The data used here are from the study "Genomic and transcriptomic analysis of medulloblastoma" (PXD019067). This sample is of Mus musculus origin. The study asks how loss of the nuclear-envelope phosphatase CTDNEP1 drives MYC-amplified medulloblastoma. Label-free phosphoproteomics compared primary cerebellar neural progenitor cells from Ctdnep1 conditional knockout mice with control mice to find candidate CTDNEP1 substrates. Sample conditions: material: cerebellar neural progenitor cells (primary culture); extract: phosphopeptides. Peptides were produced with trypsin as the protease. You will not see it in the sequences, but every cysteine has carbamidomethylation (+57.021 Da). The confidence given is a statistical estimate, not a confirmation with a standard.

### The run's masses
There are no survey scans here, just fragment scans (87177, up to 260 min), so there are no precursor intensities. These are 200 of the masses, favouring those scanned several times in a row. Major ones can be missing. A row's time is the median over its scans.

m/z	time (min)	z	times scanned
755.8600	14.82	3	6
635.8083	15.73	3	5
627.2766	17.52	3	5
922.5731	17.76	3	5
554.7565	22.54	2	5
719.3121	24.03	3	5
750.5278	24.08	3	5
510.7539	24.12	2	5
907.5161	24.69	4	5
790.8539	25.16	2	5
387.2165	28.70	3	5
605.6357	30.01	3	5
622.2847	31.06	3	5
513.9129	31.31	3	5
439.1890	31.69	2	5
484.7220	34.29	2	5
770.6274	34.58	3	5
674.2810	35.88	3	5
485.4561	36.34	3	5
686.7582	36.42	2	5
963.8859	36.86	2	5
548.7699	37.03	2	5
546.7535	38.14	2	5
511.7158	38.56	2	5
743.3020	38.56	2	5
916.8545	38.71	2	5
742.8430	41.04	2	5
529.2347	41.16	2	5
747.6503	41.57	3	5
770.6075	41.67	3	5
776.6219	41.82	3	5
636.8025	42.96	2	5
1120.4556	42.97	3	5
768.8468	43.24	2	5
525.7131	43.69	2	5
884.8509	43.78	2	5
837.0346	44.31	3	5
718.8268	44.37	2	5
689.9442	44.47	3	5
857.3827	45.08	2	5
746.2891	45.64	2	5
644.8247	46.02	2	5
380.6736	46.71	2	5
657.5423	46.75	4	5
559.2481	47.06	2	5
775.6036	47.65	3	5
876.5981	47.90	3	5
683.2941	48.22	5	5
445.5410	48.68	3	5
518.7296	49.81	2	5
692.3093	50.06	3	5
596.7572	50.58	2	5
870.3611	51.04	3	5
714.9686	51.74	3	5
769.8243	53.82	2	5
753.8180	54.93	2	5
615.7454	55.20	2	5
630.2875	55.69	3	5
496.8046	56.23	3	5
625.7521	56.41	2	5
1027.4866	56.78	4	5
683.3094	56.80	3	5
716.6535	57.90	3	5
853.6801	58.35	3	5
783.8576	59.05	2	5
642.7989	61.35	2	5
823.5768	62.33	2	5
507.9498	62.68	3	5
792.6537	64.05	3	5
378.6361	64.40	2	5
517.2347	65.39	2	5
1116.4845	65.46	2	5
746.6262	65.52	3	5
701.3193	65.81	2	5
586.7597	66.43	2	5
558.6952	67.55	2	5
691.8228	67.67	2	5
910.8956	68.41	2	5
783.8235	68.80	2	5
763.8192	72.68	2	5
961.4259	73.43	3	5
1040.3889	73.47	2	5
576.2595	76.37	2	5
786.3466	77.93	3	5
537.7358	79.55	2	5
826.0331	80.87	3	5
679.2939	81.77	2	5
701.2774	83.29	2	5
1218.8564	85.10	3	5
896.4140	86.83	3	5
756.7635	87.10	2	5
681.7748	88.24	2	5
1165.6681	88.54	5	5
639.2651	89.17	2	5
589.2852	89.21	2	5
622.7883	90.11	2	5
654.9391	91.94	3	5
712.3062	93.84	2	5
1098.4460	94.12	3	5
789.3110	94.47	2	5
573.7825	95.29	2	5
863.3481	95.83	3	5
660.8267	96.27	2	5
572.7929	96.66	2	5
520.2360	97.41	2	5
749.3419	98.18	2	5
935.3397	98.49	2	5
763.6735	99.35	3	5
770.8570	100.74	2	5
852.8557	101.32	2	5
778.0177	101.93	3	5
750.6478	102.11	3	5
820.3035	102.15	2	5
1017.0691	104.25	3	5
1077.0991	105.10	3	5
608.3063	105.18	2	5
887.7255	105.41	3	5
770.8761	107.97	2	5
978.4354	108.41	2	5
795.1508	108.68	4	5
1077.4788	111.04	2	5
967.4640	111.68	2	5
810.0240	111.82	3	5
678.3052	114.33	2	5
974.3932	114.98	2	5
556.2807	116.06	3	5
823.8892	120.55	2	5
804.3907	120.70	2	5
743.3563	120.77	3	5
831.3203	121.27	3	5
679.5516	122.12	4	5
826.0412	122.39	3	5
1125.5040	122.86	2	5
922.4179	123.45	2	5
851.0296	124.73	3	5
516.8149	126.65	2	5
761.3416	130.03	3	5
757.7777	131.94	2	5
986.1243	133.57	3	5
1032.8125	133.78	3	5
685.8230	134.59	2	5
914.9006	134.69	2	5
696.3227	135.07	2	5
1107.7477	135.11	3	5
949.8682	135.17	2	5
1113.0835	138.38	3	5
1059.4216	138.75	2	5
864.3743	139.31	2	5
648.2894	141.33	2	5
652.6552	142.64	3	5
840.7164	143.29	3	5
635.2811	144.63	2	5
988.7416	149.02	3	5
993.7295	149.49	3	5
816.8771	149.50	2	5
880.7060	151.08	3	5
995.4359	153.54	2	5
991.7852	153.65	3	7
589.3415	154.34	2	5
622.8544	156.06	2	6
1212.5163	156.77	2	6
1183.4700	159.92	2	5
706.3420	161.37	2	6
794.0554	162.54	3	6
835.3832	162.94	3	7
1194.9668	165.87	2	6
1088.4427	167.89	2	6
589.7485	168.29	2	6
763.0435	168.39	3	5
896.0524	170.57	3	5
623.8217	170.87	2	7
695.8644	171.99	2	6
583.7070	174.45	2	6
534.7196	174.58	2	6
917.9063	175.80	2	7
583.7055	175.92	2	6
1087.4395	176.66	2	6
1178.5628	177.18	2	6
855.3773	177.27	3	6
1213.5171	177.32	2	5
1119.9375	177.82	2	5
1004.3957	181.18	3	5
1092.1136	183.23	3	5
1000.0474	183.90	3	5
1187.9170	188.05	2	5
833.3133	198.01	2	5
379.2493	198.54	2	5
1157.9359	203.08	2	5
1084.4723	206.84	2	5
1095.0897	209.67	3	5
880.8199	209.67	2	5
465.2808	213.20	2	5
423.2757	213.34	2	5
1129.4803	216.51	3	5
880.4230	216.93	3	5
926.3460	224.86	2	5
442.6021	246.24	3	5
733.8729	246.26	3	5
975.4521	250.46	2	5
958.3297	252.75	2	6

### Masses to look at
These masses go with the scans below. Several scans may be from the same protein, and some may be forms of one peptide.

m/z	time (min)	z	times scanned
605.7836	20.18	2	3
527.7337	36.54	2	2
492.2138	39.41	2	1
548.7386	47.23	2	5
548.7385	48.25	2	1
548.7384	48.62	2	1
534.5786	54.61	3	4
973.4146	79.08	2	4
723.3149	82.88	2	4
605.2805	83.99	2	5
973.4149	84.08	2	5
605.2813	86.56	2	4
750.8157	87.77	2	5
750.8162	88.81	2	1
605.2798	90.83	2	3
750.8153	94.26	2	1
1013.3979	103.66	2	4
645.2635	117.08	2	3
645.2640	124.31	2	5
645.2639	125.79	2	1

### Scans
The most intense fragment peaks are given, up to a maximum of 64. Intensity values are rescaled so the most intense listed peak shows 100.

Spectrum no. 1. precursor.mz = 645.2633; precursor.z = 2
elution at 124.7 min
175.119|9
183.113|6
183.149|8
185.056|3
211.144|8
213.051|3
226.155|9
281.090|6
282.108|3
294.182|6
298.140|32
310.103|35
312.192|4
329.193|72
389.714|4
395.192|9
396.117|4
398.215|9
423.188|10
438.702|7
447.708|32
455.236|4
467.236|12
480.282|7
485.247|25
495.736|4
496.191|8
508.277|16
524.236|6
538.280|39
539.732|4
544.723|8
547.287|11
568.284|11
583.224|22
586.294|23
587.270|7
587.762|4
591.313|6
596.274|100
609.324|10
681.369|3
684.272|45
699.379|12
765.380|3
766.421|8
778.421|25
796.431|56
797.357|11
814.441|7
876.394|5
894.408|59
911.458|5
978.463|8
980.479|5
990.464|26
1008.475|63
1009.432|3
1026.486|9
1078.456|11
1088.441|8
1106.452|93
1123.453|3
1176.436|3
Proposed sequence: IS(+79.97)DPLTSS(+79.97)PGR (high)
Peak labels: 175.119 y1 | 183.113 b2-H3PO4 | 183.149 int. PL-CO | 211.144 int. PL | 281.090 b2 | 294.182 int. PLT-H2O | 298.140 b3-H3PO4 | 312.192 int. PLT | 329.193 y3 | 395.192 b4-H3PO4 | 396.117 b3 | 398.215 y4-H3PO4 | 438.702 y8-H2O++ | 447.708 y8++ | 485.247 y5-H3PO4 | 496.191 y4 | 508.277 b5-H3PO4 | 539.732 y10-H3PO4++ | 583.224 y5 | 586.294 y6-H3PO4 | 596.274 p-H3PO4++ | 609.324 b6-H3PO4 | 684.272 y6 | 699.379 y7-H3PO4 | 796.431 y8-H3PO4 | 797.357 y7 | 876.394 y8-H2O | 894.408 y8 | 911.458 y9-H3PO4 | 1009.432 y9 | 1078.456 y10-H3PO4 | 1176.436 y10

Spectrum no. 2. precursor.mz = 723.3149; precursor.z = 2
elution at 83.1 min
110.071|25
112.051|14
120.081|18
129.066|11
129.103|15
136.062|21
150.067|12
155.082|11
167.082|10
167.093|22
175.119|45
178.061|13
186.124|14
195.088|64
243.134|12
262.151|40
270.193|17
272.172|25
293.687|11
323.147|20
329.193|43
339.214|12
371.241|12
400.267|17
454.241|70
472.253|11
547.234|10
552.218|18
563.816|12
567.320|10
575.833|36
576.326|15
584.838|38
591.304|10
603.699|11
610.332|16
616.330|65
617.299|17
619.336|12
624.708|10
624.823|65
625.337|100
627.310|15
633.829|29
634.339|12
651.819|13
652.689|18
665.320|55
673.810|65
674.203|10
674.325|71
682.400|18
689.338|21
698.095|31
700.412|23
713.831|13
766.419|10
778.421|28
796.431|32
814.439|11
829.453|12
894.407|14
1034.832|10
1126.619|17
Against scan 1, this peptide measures about 156.10 Da heavier. Recurring here: scan 1's y1, y3 and y8. Shifted by that mass: scan 1's b3 to 552.218 (b4 here).
Proposed sequence: RIS(+79.97)DPLTSS(+79.97)PGR (medium); else RIS(+79.97)DPLTS(+79.97)SPGR (very low); else RIS(+79.97)DPLT(+79.97)SSPGR (very low)
The peaks do not settle the modification site.
Peak labels, assuming the first: 175.119 y1 | 270.193 b2 | 329.193 y3 | 339.214 b3-H3PO4 | 454.241 b4-H3PO4 | 552.218 b4 | 674.325 p-H3PO4++ | 796.431 y8-H3PO4 | 894.407 y8

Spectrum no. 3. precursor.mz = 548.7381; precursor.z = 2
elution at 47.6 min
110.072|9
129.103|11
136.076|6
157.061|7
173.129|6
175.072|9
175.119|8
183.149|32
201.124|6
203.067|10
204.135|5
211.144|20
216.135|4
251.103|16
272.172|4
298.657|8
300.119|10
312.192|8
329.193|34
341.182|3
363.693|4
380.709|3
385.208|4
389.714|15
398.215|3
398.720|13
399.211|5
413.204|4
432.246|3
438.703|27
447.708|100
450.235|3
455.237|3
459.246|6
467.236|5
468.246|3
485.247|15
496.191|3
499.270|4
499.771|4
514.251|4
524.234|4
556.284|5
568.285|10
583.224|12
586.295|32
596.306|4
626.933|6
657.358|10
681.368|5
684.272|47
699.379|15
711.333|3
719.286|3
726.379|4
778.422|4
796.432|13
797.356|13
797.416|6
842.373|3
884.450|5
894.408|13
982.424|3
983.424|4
Relative to scan 1, the neutral mass is about 193.05 Da lighter. Shared peaks include that scan's y1, y3, y4, y5, y6, y7, y8 and y8++. Shifted by that mass: that scan's b3 to 203.067 (b2 here).
Proposed sequence: SDPLTSS(+79.97)PGR (high)
Peak labels: 175.072 a2 | 175.119 y1 | 183.149 int. PL-CO | 203.067 b2 | 211.144 int. PL | 300.119 b3 | 312.192 int. PLT | 329.193 y3 | 385.208 a4 | 398.215 y4-H3PO4 | 398.720 y8-H3PO4++ | 413.204 b4 | 438.703 y8-H2O++ | 447.708 y8++ | 485.247 y5-H3PO4 | 496.191 y4 | 514.251 b5 | 583.224 y5 | 586.295 y6-H3PO4 | 684.272 y6 | 699.379 y7-H3PO4 | 796.432 y8-H3PO4 | 797.356 y7 | 894.408 y8

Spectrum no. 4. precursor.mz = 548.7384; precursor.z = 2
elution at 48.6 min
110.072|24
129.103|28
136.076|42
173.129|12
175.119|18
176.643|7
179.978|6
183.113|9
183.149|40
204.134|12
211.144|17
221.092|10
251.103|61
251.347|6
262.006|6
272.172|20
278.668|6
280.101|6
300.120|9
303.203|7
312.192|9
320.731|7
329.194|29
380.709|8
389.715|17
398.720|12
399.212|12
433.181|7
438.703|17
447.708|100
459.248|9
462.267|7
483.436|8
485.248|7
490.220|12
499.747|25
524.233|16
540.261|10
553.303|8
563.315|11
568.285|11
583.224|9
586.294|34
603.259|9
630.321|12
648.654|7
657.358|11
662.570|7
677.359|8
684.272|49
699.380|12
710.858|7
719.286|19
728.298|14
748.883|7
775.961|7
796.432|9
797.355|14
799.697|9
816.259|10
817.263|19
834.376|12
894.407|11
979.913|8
The same precursor as scan 3. Recurring here: that scan's b3, y1, y3, y5, y6, y7, y8 and y8++.
Proposed sequence: SDPLTSS(+79.97)PGR (fairly high); else SDPLTS(+79.97)SPGR (very low)
The peaks do not settle the modification site.
Peak labels, assuming the first: 175.119 y1 | 300.120 b3 | 312.192 int. PLT | 329.194 y3 | 398.720 y8-H3PO4++ | 438.703 y8-H2O++ | 447.708 y8++ | 485.248 y5-H3PO4 | 499.747 p-H3PO4++ | 583.224 y5 | 586.294 y6-H3PO4 | 684.272 y6 | 699.380 y7-H3PO4 | 796.432 y8-H3PO4 | 797.355 y7 | 894.407 y8

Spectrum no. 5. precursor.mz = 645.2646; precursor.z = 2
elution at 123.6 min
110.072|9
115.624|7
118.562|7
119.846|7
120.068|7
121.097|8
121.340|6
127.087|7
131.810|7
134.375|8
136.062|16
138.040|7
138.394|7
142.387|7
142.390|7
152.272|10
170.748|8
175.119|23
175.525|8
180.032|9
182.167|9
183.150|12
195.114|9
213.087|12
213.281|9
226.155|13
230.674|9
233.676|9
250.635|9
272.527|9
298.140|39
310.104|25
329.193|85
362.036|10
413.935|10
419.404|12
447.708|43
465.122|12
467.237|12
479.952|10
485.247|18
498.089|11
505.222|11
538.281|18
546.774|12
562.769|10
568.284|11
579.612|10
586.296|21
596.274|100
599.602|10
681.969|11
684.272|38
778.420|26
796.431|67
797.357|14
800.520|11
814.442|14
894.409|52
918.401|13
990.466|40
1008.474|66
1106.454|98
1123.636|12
Same precursor as scan 1. Recurring here: scan 1's y1, y3, y6, y7, y8 and y8++.
Proposed sequence: IS(+79.97)DPLTSS(+79.97)PGR (fairly high); else IS(+79.97)DPLTS(+79.97)SPGR (very low)
The peaks do not settle the modification site.
Peak labels, assuming the first: 175.119 y1 | 213.087 int. DP | 298.140 b3-H3PO4 | 329.193 y3 | 447.708 y8++ | 485.247 y5-H3PO4 | 505.222 y9++ | 586.296 y6-H3PO4 | 596.274 p-H3PO4++ | 684.272 y6 | 796.431 y8-H3PO4 | 797.357 y7 | 894.409 y8

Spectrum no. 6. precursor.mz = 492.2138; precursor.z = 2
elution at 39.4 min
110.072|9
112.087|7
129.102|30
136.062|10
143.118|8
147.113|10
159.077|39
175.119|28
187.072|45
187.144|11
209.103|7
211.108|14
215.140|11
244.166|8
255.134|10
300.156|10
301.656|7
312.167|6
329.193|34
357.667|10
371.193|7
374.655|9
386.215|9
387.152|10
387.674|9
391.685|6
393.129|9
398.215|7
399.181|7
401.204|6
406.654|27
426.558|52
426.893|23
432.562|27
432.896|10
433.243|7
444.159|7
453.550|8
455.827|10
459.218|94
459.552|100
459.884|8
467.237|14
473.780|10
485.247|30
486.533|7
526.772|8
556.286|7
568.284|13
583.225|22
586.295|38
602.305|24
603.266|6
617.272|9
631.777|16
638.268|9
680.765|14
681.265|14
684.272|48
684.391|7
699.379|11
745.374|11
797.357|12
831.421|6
Proposed sequence: DALTSS(+79.97)PGR (fairly high); else DALTS(+79.97)SPGR (very low)
The peaks do not settle the modification site.
Peak labels, assuming the first: 112.087 imm R-NH3 | 159.077 a2 | 175.119 y1 | 187.072 b2 | 300.156 b3 | 312.167 y3-NH3 | 329.193 y3 | 398.215 y4-H3PO4 | 399.181 y7++ | 401.204 b4 | 485.247 y5-H3PO4 | 583.225 y5 | 586.295 y6-H3PO4 | 684.272 y6 | 699.379 y7-H3PO4 | 797.357 y7

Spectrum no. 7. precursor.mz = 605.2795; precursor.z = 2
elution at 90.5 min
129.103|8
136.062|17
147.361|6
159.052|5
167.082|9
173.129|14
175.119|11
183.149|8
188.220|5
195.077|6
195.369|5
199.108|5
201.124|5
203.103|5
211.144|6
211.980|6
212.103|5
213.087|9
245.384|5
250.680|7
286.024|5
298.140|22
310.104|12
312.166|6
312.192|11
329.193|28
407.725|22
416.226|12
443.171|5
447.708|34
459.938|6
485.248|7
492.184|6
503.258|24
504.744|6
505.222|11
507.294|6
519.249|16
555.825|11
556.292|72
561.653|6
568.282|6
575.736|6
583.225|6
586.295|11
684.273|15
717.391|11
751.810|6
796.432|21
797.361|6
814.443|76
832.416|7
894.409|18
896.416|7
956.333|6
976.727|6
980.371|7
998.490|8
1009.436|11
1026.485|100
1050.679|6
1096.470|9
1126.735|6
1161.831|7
Compared with scan 1, the neutral mass is about 79.97 Da lighter. The peaks in common include scan 1's y1, y3, y5, y6, y7, y8, y8++ and y9. Shifted by that mass: scan 1's b2 to 201.124, y4 to 416.226, y10 to 1096.470.
Proposed sequence: ISDPLTS(+79.97)SPGR (low); else ISDPLT(+79.97)SSPGR (very low); else ISDPLTSS(+79.97)PGR (very low)
The peaks do not settle the modification site.
Peak labels, assuming the first: 173.129 a2 | 175.119 y1 | 201.124 b2 | 298.140 b3-H2O | 312.166 y3-NH3 | 312.192 int. PLT | 329.193 y3 | 416.226 y4 | 447.708 y8++ | 485.248 y5-H3PO4 | 505.222 y9++ | 556.292 p-H3PO4++ | 583.225 y5 | 586.295 y6-H3PO4 | 684.273 y6 | 796.432 y8-H3PO4 | 797.361 y7 | 894.409 y8 | 998.490 y10-H3PO4 | 1009.436 y9 | 1096.470 y10

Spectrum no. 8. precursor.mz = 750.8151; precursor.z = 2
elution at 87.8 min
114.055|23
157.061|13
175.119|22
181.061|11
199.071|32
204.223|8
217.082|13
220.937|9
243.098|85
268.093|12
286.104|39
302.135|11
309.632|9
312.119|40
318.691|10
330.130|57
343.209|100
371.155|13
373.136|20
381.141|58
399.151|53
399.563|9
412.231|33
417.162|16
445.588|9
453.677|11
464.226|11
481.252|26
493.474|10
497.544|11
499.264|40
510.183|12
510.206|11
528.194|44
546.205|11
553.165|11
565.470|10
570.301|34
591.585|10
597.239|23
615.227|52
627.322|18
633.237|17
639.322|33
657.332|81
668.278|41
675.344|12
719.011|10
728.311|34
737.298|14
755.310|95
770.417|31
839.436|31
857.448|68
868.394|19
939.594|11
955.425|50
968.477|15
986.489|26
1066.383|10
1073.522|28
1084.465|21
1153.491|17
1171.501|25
Proposed sequence: (+42.01)-AESSESLSASS(+79.97)PAR (high)
Peak labels: 114.055 b1 | 175.119 y1 | 199.071 int. ES-H2O | 217.082 int. ES | 243.098 b2 | 302.135 a3 | 312.119 b3-H2O | 330.130 b3 | 343.209 y3 | 399.151 b4-H2O | 412.231 y4-H3PO4 | 417.162 b4 | 499.264 y5-H3PO4 | 510.206 y4 | 528.194 b5-H2O | 546.205 b5 | 570.301 y6-H3PO4 | 597.239 y5 | 615.227 b6-H2O | 633.237 b6 | 657.332 y7-H3PO4 | 668.278 y6 | 728.311 b7-H2O | 737.298 y7-H2O | 755.310 y7 | 770.417 y8-H3PO4 | 857.448 y9-H3PO4 | 868.394 y8 | 955.425 y9 | 986.489 y10-H3PO4 | 1073.522 y11-H3PO4 | 1084.465 y10 | 1153.491 y11-H2O | 1171.501 y11

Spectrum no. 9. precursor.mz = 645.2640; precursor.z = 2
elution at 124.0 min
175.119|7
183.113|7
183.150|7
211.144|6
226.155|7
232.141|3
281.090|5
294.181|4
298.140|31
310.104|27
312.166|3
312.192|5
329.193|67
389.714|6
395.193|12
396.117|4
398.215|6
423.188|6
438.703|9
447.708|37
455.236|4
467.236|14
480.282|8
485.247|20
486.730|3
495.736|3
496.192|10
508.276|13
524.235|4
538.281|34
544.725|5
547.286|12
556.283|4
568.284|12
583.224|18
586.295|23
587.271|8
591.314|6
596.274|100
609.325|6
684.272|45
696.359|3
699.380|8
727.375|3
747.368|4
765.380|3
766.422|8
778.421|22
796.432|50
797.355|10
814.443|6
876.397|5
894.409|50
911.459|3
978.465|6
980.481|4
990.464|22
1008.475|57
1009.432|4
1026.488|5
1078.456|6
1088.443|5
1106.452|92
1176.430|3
The same precursor as scan 5 and at about the same time. The peaks in common include scan 5's y1, y3, y6, y7, y8 and y8++.
Proposed sequence: IS(+79.97)DPLTSS(+79.97)PGR (high)
Peak labels: 175.119 y1 | 183.113 b2-H3PO4 | 183.150 int. PL-CO | 211.144 int. PL | 232.141 y2 | 281.090 b2 | 294.181 int. PLT-H2O | 298.140 b3-H3PO4 | 312.166 y3-NH3 | 312.192 int. PLT | 329.193 y3 | 395.193 b4-H3PO4 | 396.117 b3 | 398.215 y4-H3PO4 | 438.703 y8-H2O++ | 447.708 y8++ | 485.247 y5-H3PO4 | 496.192 y4 | 508.276 b5-H3PO4 | 583.224 y5 | 586.295 y6-H3PO4 | 596.274 p-H3PO4++ | 609.325 b6-H3PO4 | 684.272 y6 | 696.359 b7-H3PO4 | 699.380 y7-H3PO4 | 796.432 y8-H3PO4 | 797.355 y7 | 876.397 y8-H2O | 894.409 y8 | 911.459 y9-H3PO4 | 1009.432 y9 | 1078.456 y10-H3PO4 | 1176.430 y10

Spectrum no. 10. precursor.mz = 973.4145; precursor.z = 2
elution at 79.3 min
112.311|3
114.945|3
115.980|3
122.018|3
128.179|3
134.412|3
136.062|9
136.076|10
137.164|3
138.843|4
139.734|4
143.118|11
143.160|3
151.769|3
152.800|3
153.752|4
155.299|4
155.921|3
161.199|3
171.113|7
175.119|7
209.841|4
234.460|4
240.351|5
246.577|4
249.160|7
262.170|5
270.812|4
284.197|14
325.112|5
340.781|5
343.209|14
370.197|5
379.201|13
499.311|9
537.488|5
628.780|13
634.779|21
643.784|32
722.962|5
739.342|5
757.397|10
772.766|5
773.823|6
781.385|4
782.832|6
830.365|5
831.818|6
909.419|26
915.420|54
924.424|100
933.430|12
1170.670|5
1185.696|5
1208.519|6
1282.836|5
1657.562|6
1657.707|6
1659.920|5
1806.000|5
Proposed sequence: GLLYDSS(+79.97)EEDEERPAR (low); else GLLYDS(+79.97)SEEDEERPAR (low)
The peaks do not settle the modification site.
Peak labels, assuming the first: 136.076 imm Y | 143.118 a2 | 171.113 b2 | 175.119 y1 | 284.197 b3 | 343.209 y3 | 499.311 y4 | 643.784 y11-H3PO4++ | 757.397 y6 | 782.832 y13-H3PO4++ | 831.818 y13++ | 924.424 p-H3PO4++

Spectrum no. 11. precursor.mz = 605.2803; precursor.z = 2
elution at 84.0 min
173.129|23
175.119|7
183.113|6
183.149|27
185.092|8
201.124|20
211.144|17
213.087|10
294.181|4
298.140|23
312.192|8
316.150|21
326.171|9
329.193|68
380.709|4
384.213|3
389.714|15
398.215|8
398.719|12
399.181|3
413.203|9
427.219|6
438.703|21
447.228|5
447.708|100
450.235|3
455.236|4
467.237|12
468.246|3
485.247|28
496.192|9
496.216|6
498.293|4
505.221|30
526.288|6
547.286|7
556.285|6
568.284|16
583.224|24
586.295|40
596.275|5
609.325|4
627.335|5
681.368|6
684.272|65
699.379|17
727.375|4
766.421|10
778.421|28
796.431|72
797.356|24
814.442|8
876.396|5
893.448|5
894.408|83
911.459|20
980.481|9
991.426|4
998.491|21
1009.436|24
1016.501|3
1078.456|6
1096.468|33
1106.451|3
Relative to scan 1, this peptide measures about 79.97 Da lighter. Recurring here: that scan's y3, y4, y5, y6, y7, y8, y8++ and y9. Shifted by that mass: that scan's b2 to 201.124, b3 to 316.150, y10 to 1096.468.
Proposed sequence: ISDPLTSS(+79.97)PGR (high)
Peak labels: 173.129 a2 | 175.119 y1 | 183.113 b2-H2O | 183.149 int. PL-CO | 185.092 int. DP-CO | 201.124 b2 | 211.144 int. PL | 213.087 int. DP | 294.181 int. PLT-H2O | 298.140 b3-H2O | 312.192 int. PLT | 316.150 b3 | 326.171 int. DPL | 329.193 y3 | 398.215 y4-H3PO4 | 398.719 y8-H3PO4++ | 399.181 y7++ | 413.203 b4 | 427.219 int. DPLT | 438.703 y8-H2O++ | 447.708 y8++ | 485.247 y5-H3PO4 | 496.192 y4 | 496.216 y9-H2O++ | 498.293 a5 | 505.221 y9++ | 526.288 b5 | 583.224 y5 | 586.295 y6-H3PO4 | 596.275 p-H2O++ | 609.325 b6-H2O | 627.335 b6 | 684.272 y6 | 699.379 y7-H3PO4 | 796.431 y8-H3PO4 | 797.356 y7 | 876.396 y8-H2O | 894.408 y8 | 911.459 y9-H3PO4 | 991.426 y9-H2O | 998.491 y10-H3PO4 | 1009.436 y9 | 1078.456 y10-H2O | 1096.468 y10

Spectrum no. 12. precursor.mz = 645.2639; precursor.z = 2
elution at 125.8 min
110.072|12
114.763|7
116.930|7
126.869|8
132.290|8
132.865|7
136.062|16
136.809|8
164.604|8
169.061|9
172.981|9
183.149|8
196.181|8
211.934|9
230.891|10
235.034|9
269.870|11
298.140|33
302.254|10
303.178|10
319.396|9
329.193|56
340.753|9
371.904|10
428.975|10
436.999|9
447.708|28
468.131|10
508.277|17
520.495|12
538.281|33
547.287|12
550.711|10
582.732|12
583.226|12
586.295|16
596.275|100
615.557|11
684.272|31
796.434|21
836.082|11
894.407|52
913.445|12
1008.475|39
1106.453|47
Same precursor as scan 9, but 2 min later. Recurring here: scan 9's y3, y5, y6, y8 and y8++.
Proposed sequence: IS(+79.97)DPLTSS(+79.97)PGR (medium); else IS(+79.97)DPLTS(+79.97)SPGR (very low)
The peaks do not settle the modification site.
Peak labels, assuming the first: 298.140 b3-H3PO4 | 329.193 y3 | 447.708 y8++ | 508.277 b5-H3PO4 | 583.226 y5 | 586.295 y6-H3PO4 | 596.275 p-H3PO4++ | 684.272 y6 | 796.434 y8-H3PO4 | 894.407 y8

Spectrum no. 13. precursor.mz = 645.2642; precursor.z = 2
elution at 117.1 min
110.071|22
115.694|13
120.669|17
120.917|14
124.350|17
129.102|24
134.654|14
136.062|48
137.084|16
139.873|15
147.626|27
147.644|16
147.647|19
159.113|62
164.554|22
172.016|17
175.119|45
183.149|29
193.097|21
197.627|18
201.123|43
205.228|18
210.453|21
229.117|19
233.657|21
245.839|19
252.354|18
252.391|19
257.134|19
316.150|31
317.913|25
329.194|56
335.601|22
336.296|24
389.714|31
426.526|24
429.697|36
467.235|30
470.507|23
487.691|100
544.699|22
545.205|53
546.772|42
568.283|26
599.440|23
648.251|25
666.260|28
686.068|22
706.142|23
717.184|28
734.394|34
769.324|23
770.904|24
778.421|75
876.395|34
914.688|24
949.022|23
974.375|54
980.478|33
Relative to scan 11, the neutral mass is about 79.97 Da heavier. The peaks in common include scan 11's b2, b3, y1 and y3. Moved by the same mass, divided by the ion's charge: scan 11's y8 to 974.375, y8++ to 487.691, y9++ to 545.205.
Proposed sequence: ISDPLT(+79.97)SS(+79.97)PGR (low); else ISDPLTS(+79.97)S(+79.97)PGR (very low); else ISDPLT(+79.97)S(+79.97)SPGR (very low)
The peaks do not settle the modification site.
Peak labels, assuming the first: 175.119 y1 | 201.123 b2 | 316.150 b3 | 329.194 y3 | 487.691 y8++ | 545.205 y9++ | 666.260 y6-H3PO4 | 876.395 y8-H3PO4 | 974.375 y8

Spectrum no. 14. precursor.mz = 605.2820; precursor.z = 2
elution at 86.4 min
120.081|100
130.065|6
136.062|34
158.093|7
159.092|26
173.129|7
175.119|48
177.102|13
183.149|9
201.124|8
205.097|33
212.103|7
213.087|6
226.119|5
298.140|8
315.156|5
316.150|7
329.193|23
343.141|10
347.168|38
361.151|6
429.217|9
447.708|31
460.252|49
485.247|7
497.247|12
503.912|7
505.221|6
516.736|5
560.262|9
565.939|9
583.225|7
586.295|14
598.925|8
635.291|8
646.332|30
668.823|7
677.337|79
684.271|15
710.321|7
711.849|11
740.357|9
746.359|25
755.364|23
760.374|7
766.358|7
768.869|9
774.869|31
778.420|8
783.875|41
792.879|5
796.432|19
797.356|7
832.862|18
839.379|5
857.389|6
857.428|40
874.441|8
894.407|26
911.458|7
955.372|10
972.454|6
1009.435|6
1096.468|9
Same precursor as scan 11, but 2 min later. Recurring here: that scan's y5, y6, y7, y8, y8++, y9, y9++ and y10.
Proposed sequence: ISDPLTSS(+79.97)PGR (medium); else ISDPLTS(+79.97)SPGR (very low)
The peaks do not settle the modification site.
Peak labels, assuming the first: 158.093 y1-NH3 | 173.129 a2 | 175.119 y1 | 201.124 b2 | 298.140 b3-H2O | 316.150 b3 | 329.193 y3 | 447.708 y8++ | 485.247 y5-H3PO4 | 505.221 y9++ | 583.225 y5 | 586.295 y6-H3PO4 | 684.271 y6 | 796.432 y8-H3PO4 | 797.356 y7 | 894.407 y8 | 911.458 y9-H3PO4 | 1009.435 y9 | 1096.468 y10

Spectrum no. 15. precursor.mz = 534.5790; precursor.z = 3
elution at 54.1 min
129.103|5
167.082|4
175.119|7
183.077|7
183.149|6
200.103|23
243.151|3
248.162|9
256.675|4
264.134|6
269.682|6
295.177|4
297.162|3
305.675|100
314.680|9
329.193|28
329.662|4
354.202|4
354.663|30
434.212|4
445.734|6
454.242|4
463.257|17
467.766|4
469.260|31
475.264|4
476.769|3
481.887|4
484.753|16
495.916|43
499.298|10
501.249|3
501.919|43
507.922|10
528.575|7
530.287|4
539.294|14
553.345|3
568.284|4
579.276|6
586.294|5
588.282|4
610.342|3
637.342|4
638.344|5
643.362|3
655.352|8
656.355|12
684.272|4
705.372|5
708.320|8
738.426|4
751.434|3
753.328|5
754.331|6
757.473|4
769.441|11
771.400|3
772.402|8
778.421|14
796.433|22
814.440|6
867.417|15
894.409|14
Relative to scan 5, this peptide measures about 312.20 Da heavier. Recurring here: that scan's y1, y3, y6 and y8.
Proposed sequence: RRIS(+79.97)DPLTSS(+79.97)PGR (low); else RRIS(+79.97)DPLT(+79.97)SSPGR (very low); else RRIS(+79.97)DPLTS(+79.97)SPGR (very low)
The peaks do not settle the modification site.
Peak labels, assuming the first: 175.119 y1 | 248.162 b4-H3PO4++ | 305.675 b5-H3PO4++ | 329.193 y3 | 354.202 b6-H3PO4++ | 354.663 b5++ | 501.249 b8-H2O++ | 501.919 p-H3PO4+++ | 528.575 p-H2O+++ | 586.294 y6-H3PO4 | 588.282 b10-H3PO4++ | 610.342 b5-H3PO4 | 684.272 y6 | 708.320 b5 | 796.433 y8-H3PO4 | 894.409 y8

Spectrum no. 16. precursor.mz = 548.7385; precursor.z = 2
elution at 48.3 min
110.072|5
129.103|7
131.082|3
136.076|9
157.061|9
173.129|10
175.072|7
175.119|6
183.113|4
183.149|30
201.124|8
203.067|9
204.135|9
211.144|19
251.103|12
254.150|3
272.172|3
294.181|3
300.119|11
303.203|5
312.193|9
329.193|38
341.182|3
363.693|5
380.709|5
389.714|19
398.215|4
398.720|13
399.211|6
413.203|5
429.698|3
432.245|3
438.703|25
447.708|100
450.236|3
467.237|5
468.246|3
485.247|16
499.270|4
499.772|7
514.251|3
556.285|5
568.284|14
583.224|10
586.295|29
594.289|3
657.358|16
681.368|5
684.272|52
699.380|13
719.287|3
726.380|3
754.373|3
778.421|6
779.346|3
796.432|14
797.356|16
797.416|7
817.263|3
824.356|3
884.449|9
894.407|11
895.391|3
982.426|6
Same precursor as scan 4 and at about the same time. Shared peaks include that scan's b3, y1, y3, y5, y6, y7, y8 and y8++.
Proposed sequence: SDPLTSS(+79.97)PGR (fairly high)
Peak labels: 175.072 a2 | 175.119 y1 | 183.149 int. PL-CO | 203.067 b2 | 211.144 int. PL | 294.181 int. PLT-H2O | 300.119 b3 | 312.193 int. PLT | 329.193 y3 | 398.215 y4-H3PO4 | 398.720 y8-H3PO4++ | 413.203 b4 | 438.703 y8-H2O++ | 447.708 y8++ | 485.247 y5-H3PO4 | 514.251 b5 | 583.224 y5 | 586.295 y6-H3PO4 | 684.272 y6 | 699.380 y7-H3PO4 | 779.346 y7-H2O | 796.432 y8-H3PO4 | 797.356 y7 | 894.407 y8

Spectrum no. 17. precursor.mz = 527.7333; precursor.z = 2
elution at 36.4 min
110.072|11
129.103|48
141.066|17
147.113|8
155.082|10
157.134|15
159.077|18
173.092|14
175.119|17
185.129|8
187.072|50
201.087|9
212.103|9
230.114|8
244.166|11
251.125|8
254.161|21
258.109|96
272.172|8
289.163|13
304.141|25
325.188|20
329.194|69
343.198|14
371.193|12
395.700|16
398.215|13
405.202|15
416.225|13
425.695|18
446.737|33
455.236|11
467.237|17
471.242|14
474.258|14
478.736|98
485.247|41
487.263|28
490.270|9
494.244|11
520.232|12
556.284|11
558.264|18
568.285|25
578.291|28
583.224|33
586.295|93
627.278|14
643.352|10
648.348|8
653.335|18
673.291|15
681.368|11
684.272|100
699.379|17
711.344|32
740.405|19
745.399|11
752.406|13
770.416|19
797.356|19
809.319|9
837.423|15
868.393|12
Compared with scan 6, the neutral mass is about 71.04 Da heavier. Shared peaks include that scan's y1, y3, y5, y6 and y7. Moved by the same mass: scan 6's b2 to 258.109 (b3 here), b3 to 371.193 (b4 here).
Proposed sequence: ADALTSS(+79.97)PGR (medium); else ADALTS(+79.97)SPGR (very low)
The peaks do not settle the modification site.
Peak labels, assuming the first: 155.082 int. PG | 157.134 int. AL-CO | 159.077 a2 | 175.119 y1 | 185.129 int. AL | 187.072 b2 | 230.114 a3 | 258.109 b3 | 329.194 y3 | 343.198 a4 | 371.193 b4 | 398.215 y4-H3PO4 | 425.695 y8-H2O++ | 485.247 y5-H3PO4 | 583.224 y5 | 586.295 y6-H3PO4 | 684.272 y6 | 699.379 y7-H3PO4 | 770.416 y8-H3PO4 | 797.356 y7 | 868.393 y8

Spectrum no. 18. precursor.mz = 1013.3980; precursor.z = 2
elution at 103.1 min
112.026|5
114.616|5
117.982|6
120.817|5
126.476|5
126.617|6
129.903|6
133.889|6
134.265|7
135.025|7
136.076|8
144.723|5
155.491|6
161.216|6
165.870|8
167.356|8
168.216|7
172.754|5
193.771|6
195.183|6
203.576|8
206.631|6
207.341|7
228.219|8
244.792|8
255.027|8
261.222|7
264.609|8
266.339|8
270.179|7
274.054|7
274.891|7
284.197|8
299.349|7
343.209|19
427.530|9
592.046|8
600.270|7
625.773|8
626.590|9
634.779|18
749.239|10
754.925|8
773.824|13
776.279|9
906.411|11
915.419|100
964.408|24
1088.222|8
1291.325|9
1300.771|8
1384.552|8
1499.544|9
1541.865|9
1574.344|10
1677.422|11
Proposed sequence: GLLYDS(+79.97)S(+79.97)EEDEERPAR (very low); else GLLY(+79.97)DSS(+79.97)EEDEERPAR (very low)
The peaks do not settle the modification site.
Peak labels, assuming the first: 136.076 imm Y | 284.197 b3 | 343.209 y3 | 600.270 y10-H3PO4++ | 964.408 p-H3PO4++

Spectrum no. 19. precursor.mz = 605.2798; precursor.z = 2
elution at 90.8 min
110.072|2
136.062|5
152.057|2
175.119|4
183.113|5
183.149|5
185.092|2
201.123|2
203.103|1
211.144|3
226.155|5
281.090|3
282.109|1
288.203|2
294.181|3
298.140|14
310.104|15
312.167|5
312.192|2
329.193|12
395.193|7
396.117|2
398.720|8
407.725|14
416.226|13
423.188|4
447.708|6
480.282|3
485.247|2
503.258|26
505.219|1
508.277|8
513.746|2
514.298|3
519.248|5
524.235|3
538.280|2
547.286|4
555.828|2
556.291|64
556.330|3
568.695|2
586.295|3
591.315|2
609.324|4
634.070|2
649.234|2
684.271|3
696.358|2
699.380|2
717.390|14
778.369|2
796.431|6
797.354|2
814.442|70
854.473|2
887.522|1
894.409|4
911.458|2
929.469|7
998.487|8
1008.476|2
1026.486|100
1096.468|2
The same precursor as scan 11, but 7 min later. A modification may sit on another residue here, which would move the fragments between the two sites. The peaks in common include scan 11's y1, y3 and y10.
Proposed sequence: IS(+79.97)DPLTSSPGR (high)
Peak labels: 175.119 y1 | 183.113 b2-H3PO4 | 183.149 int. PL-CO | 185.092 int. SP | 211.144 int. PL | 281.090 b2 | 294.181 int. PLT-H2O | 298.140 b3-H3PO4 | 312.167 y3-NH3 | 312.192 int. PLT | 329.193 y3 | 395.193 b4-H3PO4 | 396.117 b3 | 398.720 y8-H2O++ | 407.725 y8++ | 416.226 y4 | 485.247 y5-H2O | 503.258 y5 | 508.277 b5-H3PO4 | 556.291 p-H3PO4++ | 586.295 y6-H2O | 609.324 b6-H3PO4 | 696.358 b7-H3PO4 | 699.380 y7-H2O | 717.390 y7 | 796.431 y8-H2O | 814.442 y8 | 911.458 y9-H2O | 929.469 y9 | 998.487 y10-H3PO4 | 1096.468 y10

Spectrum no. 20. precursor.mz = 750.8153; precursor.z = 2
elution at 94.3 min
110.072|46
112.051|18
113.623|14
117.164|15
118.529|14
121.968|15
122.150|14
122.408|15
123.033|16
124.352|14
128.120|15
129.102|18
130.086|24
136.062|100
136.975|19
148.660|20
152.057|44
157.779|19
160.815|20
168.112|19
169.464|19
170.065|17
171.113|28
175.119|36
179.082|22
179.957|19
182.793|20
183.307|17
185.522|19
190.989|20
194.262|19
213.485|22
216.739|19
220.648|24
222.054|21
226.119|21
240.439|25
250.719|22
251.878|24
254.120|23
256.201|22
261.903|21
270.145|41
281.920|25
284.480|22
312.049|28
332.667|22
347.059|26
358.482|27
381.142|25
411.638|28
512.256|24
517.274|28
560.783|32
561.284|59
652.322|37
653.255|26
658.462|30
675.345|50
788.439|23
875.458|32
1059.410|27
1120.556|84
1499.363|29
Proposed sequence: (+42.01)-AESS(+79.97)ESLSASSPAR (medium); else (+42.01)-AES(+79.97)SESLSASSPAR (very low)
The peaks do not settle the modification site.
Peak labels, assuming the first: 175.119 y1 | 517.274 y5 | 675.345 y7 | 788.439 y8 | 875.458 y9

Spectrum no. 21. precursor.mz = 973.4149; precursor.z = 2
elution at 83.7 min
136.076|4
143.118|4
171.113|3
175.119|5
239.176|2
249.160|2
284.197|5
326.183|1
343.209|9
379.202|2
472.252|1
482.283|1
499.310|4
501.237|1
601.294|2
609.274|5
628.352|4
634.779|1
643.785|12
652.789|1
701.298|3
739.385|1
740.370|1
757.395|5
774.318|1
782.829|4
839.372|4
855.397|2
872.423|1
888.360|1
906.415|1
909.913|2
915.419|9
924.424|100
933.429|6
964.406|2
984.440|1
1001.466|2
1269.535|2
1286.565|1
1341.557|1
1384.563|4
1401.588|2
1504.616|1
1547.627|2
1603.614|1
Proposed sequence: GLLYDS(+79.97)SEEDEERPAR (fairly high)
Peak labels: 136.076 imm Y | 143.118 a2 | 171.113 b2 | 175.119 y1 | 284.197 b3 | 326.183 y3-NH3 | 343.209 y3 | 482.283 y4-NH3 | 499.310 y4 | 501.237 y8++ | 609.274 y10++ | 628.352 y5 | 643.785 y11-H3PO4++ | 701.298 y12-H3PO4++ | 739.385 y6-H2O | 740.370 y6-NH3 | 757.395 y6 | 782.829 y13-H3PO4++ | 839.372 y14-H3PO4++ | 855.397 y7-NH3 | 872.423 y7 | 888.360 y14++ | 924.424 p-H3PO4++ | 964.406 p-H2O++ | 984.440 y8-NH3 | 1001.466 y8 | 1286.565 y11-H3PO4 | 1401.588 y12-H3PO4 | 1603.614 b13

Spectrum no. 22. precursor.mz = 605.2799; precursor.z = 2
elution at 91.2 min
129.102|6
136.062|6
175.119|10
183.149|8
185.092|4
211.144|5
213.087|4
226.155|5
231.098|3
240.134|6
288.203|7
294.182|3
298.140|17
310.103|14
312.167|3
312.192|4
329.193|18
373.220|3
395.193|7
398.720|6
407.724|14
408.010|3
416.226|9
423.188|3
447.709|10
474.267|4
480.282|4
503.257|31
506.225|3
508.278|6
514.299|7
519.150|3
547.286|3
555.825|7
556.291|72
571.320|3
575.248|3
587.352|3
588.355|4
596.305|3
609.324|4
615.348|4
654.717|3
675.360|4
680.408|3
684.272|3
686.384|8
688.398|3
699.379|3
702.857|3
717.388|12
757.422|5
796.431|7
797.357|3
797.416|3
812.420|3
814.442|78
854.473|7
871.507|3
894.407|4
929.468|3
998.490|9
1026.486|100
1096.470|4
Same precursor as scan 19 and at about the same time. Recurring here: that scan's y3, y4, y5, y7, y8, y8++, y9 and y10.
Proposed sequence: IS(+79.97)DPLTSSPGR (high)
Peak labels: 175.119 y1 | 183.149 int. PL-CO | 185.092 int. SP | 211.144 int. PL | 213.087 int. DP | 294.182 int. PLT-H2O | 298.140 b3-H3PO4 | 312.167 y3-NH3 | 312.192 int. PLT | 329.193 y3 | 395.193 b4-H3PO4 | 398.720 y8-H2O++ | 407.724 y8++ | 416.226 y4 | 503.257 y5 | 508.278 b5-H3PO4 | 556.291 p-H3PO4++ | 609.324 b6-H3PO4 | 699.379 y7-H2O | 717.388 y7 | 796.431 y8-H2O | 797.416 y8-NH3 | 814.442 y8 | 929.468 y9 | 998.490 y10-H3PO4 | 1096.470 y10

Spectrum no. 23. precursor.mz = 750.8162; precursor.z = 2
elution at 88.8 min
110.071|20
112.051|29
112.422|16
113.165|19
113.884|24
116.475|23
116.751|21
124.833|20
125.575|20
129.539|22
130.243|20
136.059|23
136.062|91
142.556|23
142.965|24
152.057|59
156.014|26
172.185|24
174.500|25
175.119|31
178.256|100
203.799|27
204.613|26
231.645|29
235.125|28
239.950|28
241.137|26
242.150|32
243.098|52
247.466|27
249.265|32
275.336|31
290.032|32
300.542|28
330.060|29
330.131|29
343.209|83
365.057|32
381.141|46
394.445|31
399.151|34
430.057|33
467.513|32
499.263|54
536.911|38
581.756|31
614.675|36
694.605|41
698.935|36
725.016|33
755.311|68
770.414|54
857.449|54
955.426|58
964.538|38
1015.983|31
Same precursor as scan 8. Shared peaks include that scan's b2, b3, y1, y3, y7 and y9.
Proposed sequence: (+42.01)-AESSESLSASS(+79.97)PAR (medium); else (+42.01)-AESSESLSAS(+79.97)SPAR (very low)
The peaks do not settle the modification site.
Peak labels, assuming the first: 175.119 y1 | 243.098 b2 | 330.131 b3 | 343.209 y3 | 399.151 b4-H2O | 499.263 y5-H3PO4 | 755.311 y7 | 770.414 y8-H3PO4 | 857.449 y9-H3PO4 | 955.426 y9

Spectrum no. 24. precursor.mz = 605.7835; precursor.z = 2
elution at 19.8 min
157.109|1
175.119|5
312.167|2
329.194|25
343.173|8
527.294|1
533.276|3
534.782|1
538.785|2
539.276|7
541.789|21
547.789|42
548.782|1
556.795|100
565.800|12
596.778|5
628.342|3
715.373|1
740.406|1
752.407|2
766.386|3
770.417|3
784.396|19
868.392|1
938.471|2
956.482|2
Compared with scan 6, the neutral mass is about 227.14 Da heavier. Shared peaks include that scan's y1 and y3. Shifted by that mass: that scan's b3 to 527.294 (b5 here), b4 to 628.342 (b6 here).
Proposed sequence: RADALTSS(+79.97)PGR (high)
Peak labels: 157.109 y1-H2O | 175.119 y1 | 312.167 y3-NH3 | 329.194 y3 | 343.173 b3 | 527.294 b5 | 556.795 p-H3PO4++ | 596.778 p-H2O++ | 628.342 b6 | 715.373 b7 | 770.417 y8-H3PO4 | 784.396 b8-H3PO4 | 868.392 y8 | 938.471 b10-H3PO4 | 956.482 y10-H3PO4

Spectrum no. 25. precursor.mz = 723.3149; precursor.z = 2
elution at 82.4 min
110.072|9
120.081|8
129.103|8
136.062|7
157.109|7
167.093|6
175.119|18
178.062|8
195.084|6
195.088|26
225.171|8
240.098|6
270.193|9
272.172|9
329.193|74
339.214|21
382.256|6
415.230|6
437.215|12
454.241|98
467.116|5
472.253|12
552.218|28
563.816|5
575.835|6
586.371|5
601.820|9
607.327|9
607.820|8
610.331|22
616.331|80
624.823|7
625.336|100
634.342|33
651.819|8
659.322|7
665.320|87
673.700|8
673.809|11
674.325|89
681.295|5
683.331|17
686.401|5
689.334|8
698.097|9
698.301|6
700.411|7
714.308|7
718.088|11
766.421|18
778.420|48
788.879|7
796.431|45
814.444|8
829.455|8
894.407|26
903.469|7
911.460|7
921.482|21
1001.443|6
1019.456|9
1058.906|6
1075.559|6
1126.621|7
Compared with scan 5, this peptide measures about 156.10 Da heavier. Shared peaks include that scan's y1, y3 and y8.
Proposed sequence: RIS(+79.97)DPLTSS(+79.97)PGR (medium); else RIS(+79.97)DPLTS(+79.97)SPGR (very low)
The peaks do not settle the modification site.
Peak labels, assuming the first: 157.109 y1-H2O | 175.119 y1 | 270.193 b2 | 329.193 y3 | 339.214 b3-H3PO4 | 454.241 b4-H3PO4 | 552.218 b4 | 674.325 p-H3PO4++ | 714.308 p-H2O++ | 796.431 y8-H3PO4 | 894.407 y8 | 911.460 y9-H3PO4 | 1019.456 b9-H3PO4

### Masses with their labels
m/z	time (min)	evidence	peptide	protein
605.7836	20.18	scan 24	RADALTSS(+79.97)PGR	Mcm2
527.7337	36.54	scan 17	ADALTSS(+79.97)PGR (site uncertain)	Mcm2
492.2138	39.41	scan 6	DALTSS(+79.97)PGR (site uncertain)	Mcm2
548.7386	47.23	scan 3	SDPLTSS(+79.97)PGR	Mcm2
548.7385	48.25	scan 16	SDPLTSS(+79.97)PGR	Mcm2
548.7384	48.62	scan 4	SDPLTSS(+79.97)PGR (site uncertain)	Mcm2
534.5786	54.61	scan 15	RRIS(+79.97)DPLTSS(+79.97)PGR (site uncertain)	Mcm2
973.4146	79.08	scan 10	GLLYDSS(+79.97)EEDEERPAR (site uncertain)	Mcm2
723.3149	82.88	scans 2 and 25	RIS(+79.97)DPLTSS(+79.97)PGR (site uncertain)	Mcm2
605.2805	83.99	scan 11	ISDPLTSS(+79.97)PGR	Mcm2
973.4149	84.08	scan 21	GLLYDS(+79.97)SEEDEERPAR	Mcm2
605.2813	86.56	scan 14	ISDPLTSS(+79.97)PGR (site uncertain)	Mcm2
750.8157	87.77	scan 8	(+42.01)-AESSESLSASS(+79.97)PAR	Mcm2
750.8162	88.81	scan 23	(+42.01)-AESSESLSASS(+79.97)PAR (site uncertain)	Mcm2
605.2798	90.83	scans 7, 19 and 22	IS(+79.97)DPLTSSPGR	Mcm2
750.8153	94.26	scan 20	(+42.01)-AESS(+79.97)ESLSASSPAR (site uncertain)	Mcm2
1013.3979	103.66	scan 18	GLLYDS(+79.97)S(+79.97)EEDEERPAR (only a guess)	Mcm2, if the peptide is right
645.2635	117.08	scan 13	ISDPLT(+79.97)SS(+79.97)PGR (site uncertain)	Mcm2
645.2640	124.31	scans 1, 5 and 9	IS(+79.97)DPLTSS(+79.97)PGR	Mcm2
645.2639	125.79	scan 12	IS(+79.97)DPLTSS(+79.97)PGR (site uncertain)	Mcm2

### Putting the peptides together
- Scans 1, 2, 3, 4, 5, 6, 7, 8, 9, 10, 11, 12, 13, 14, 15, 16, 17, 19, 20, 21, 22, 23, 24 and 25: 9 peptides of DNA replication licensing factor MCM2 (Mcm2, P97310). These scans cover residues 2-15, 18-30, 34-44 and 134-149 of its 904 residues. Scan 18 may belong here too.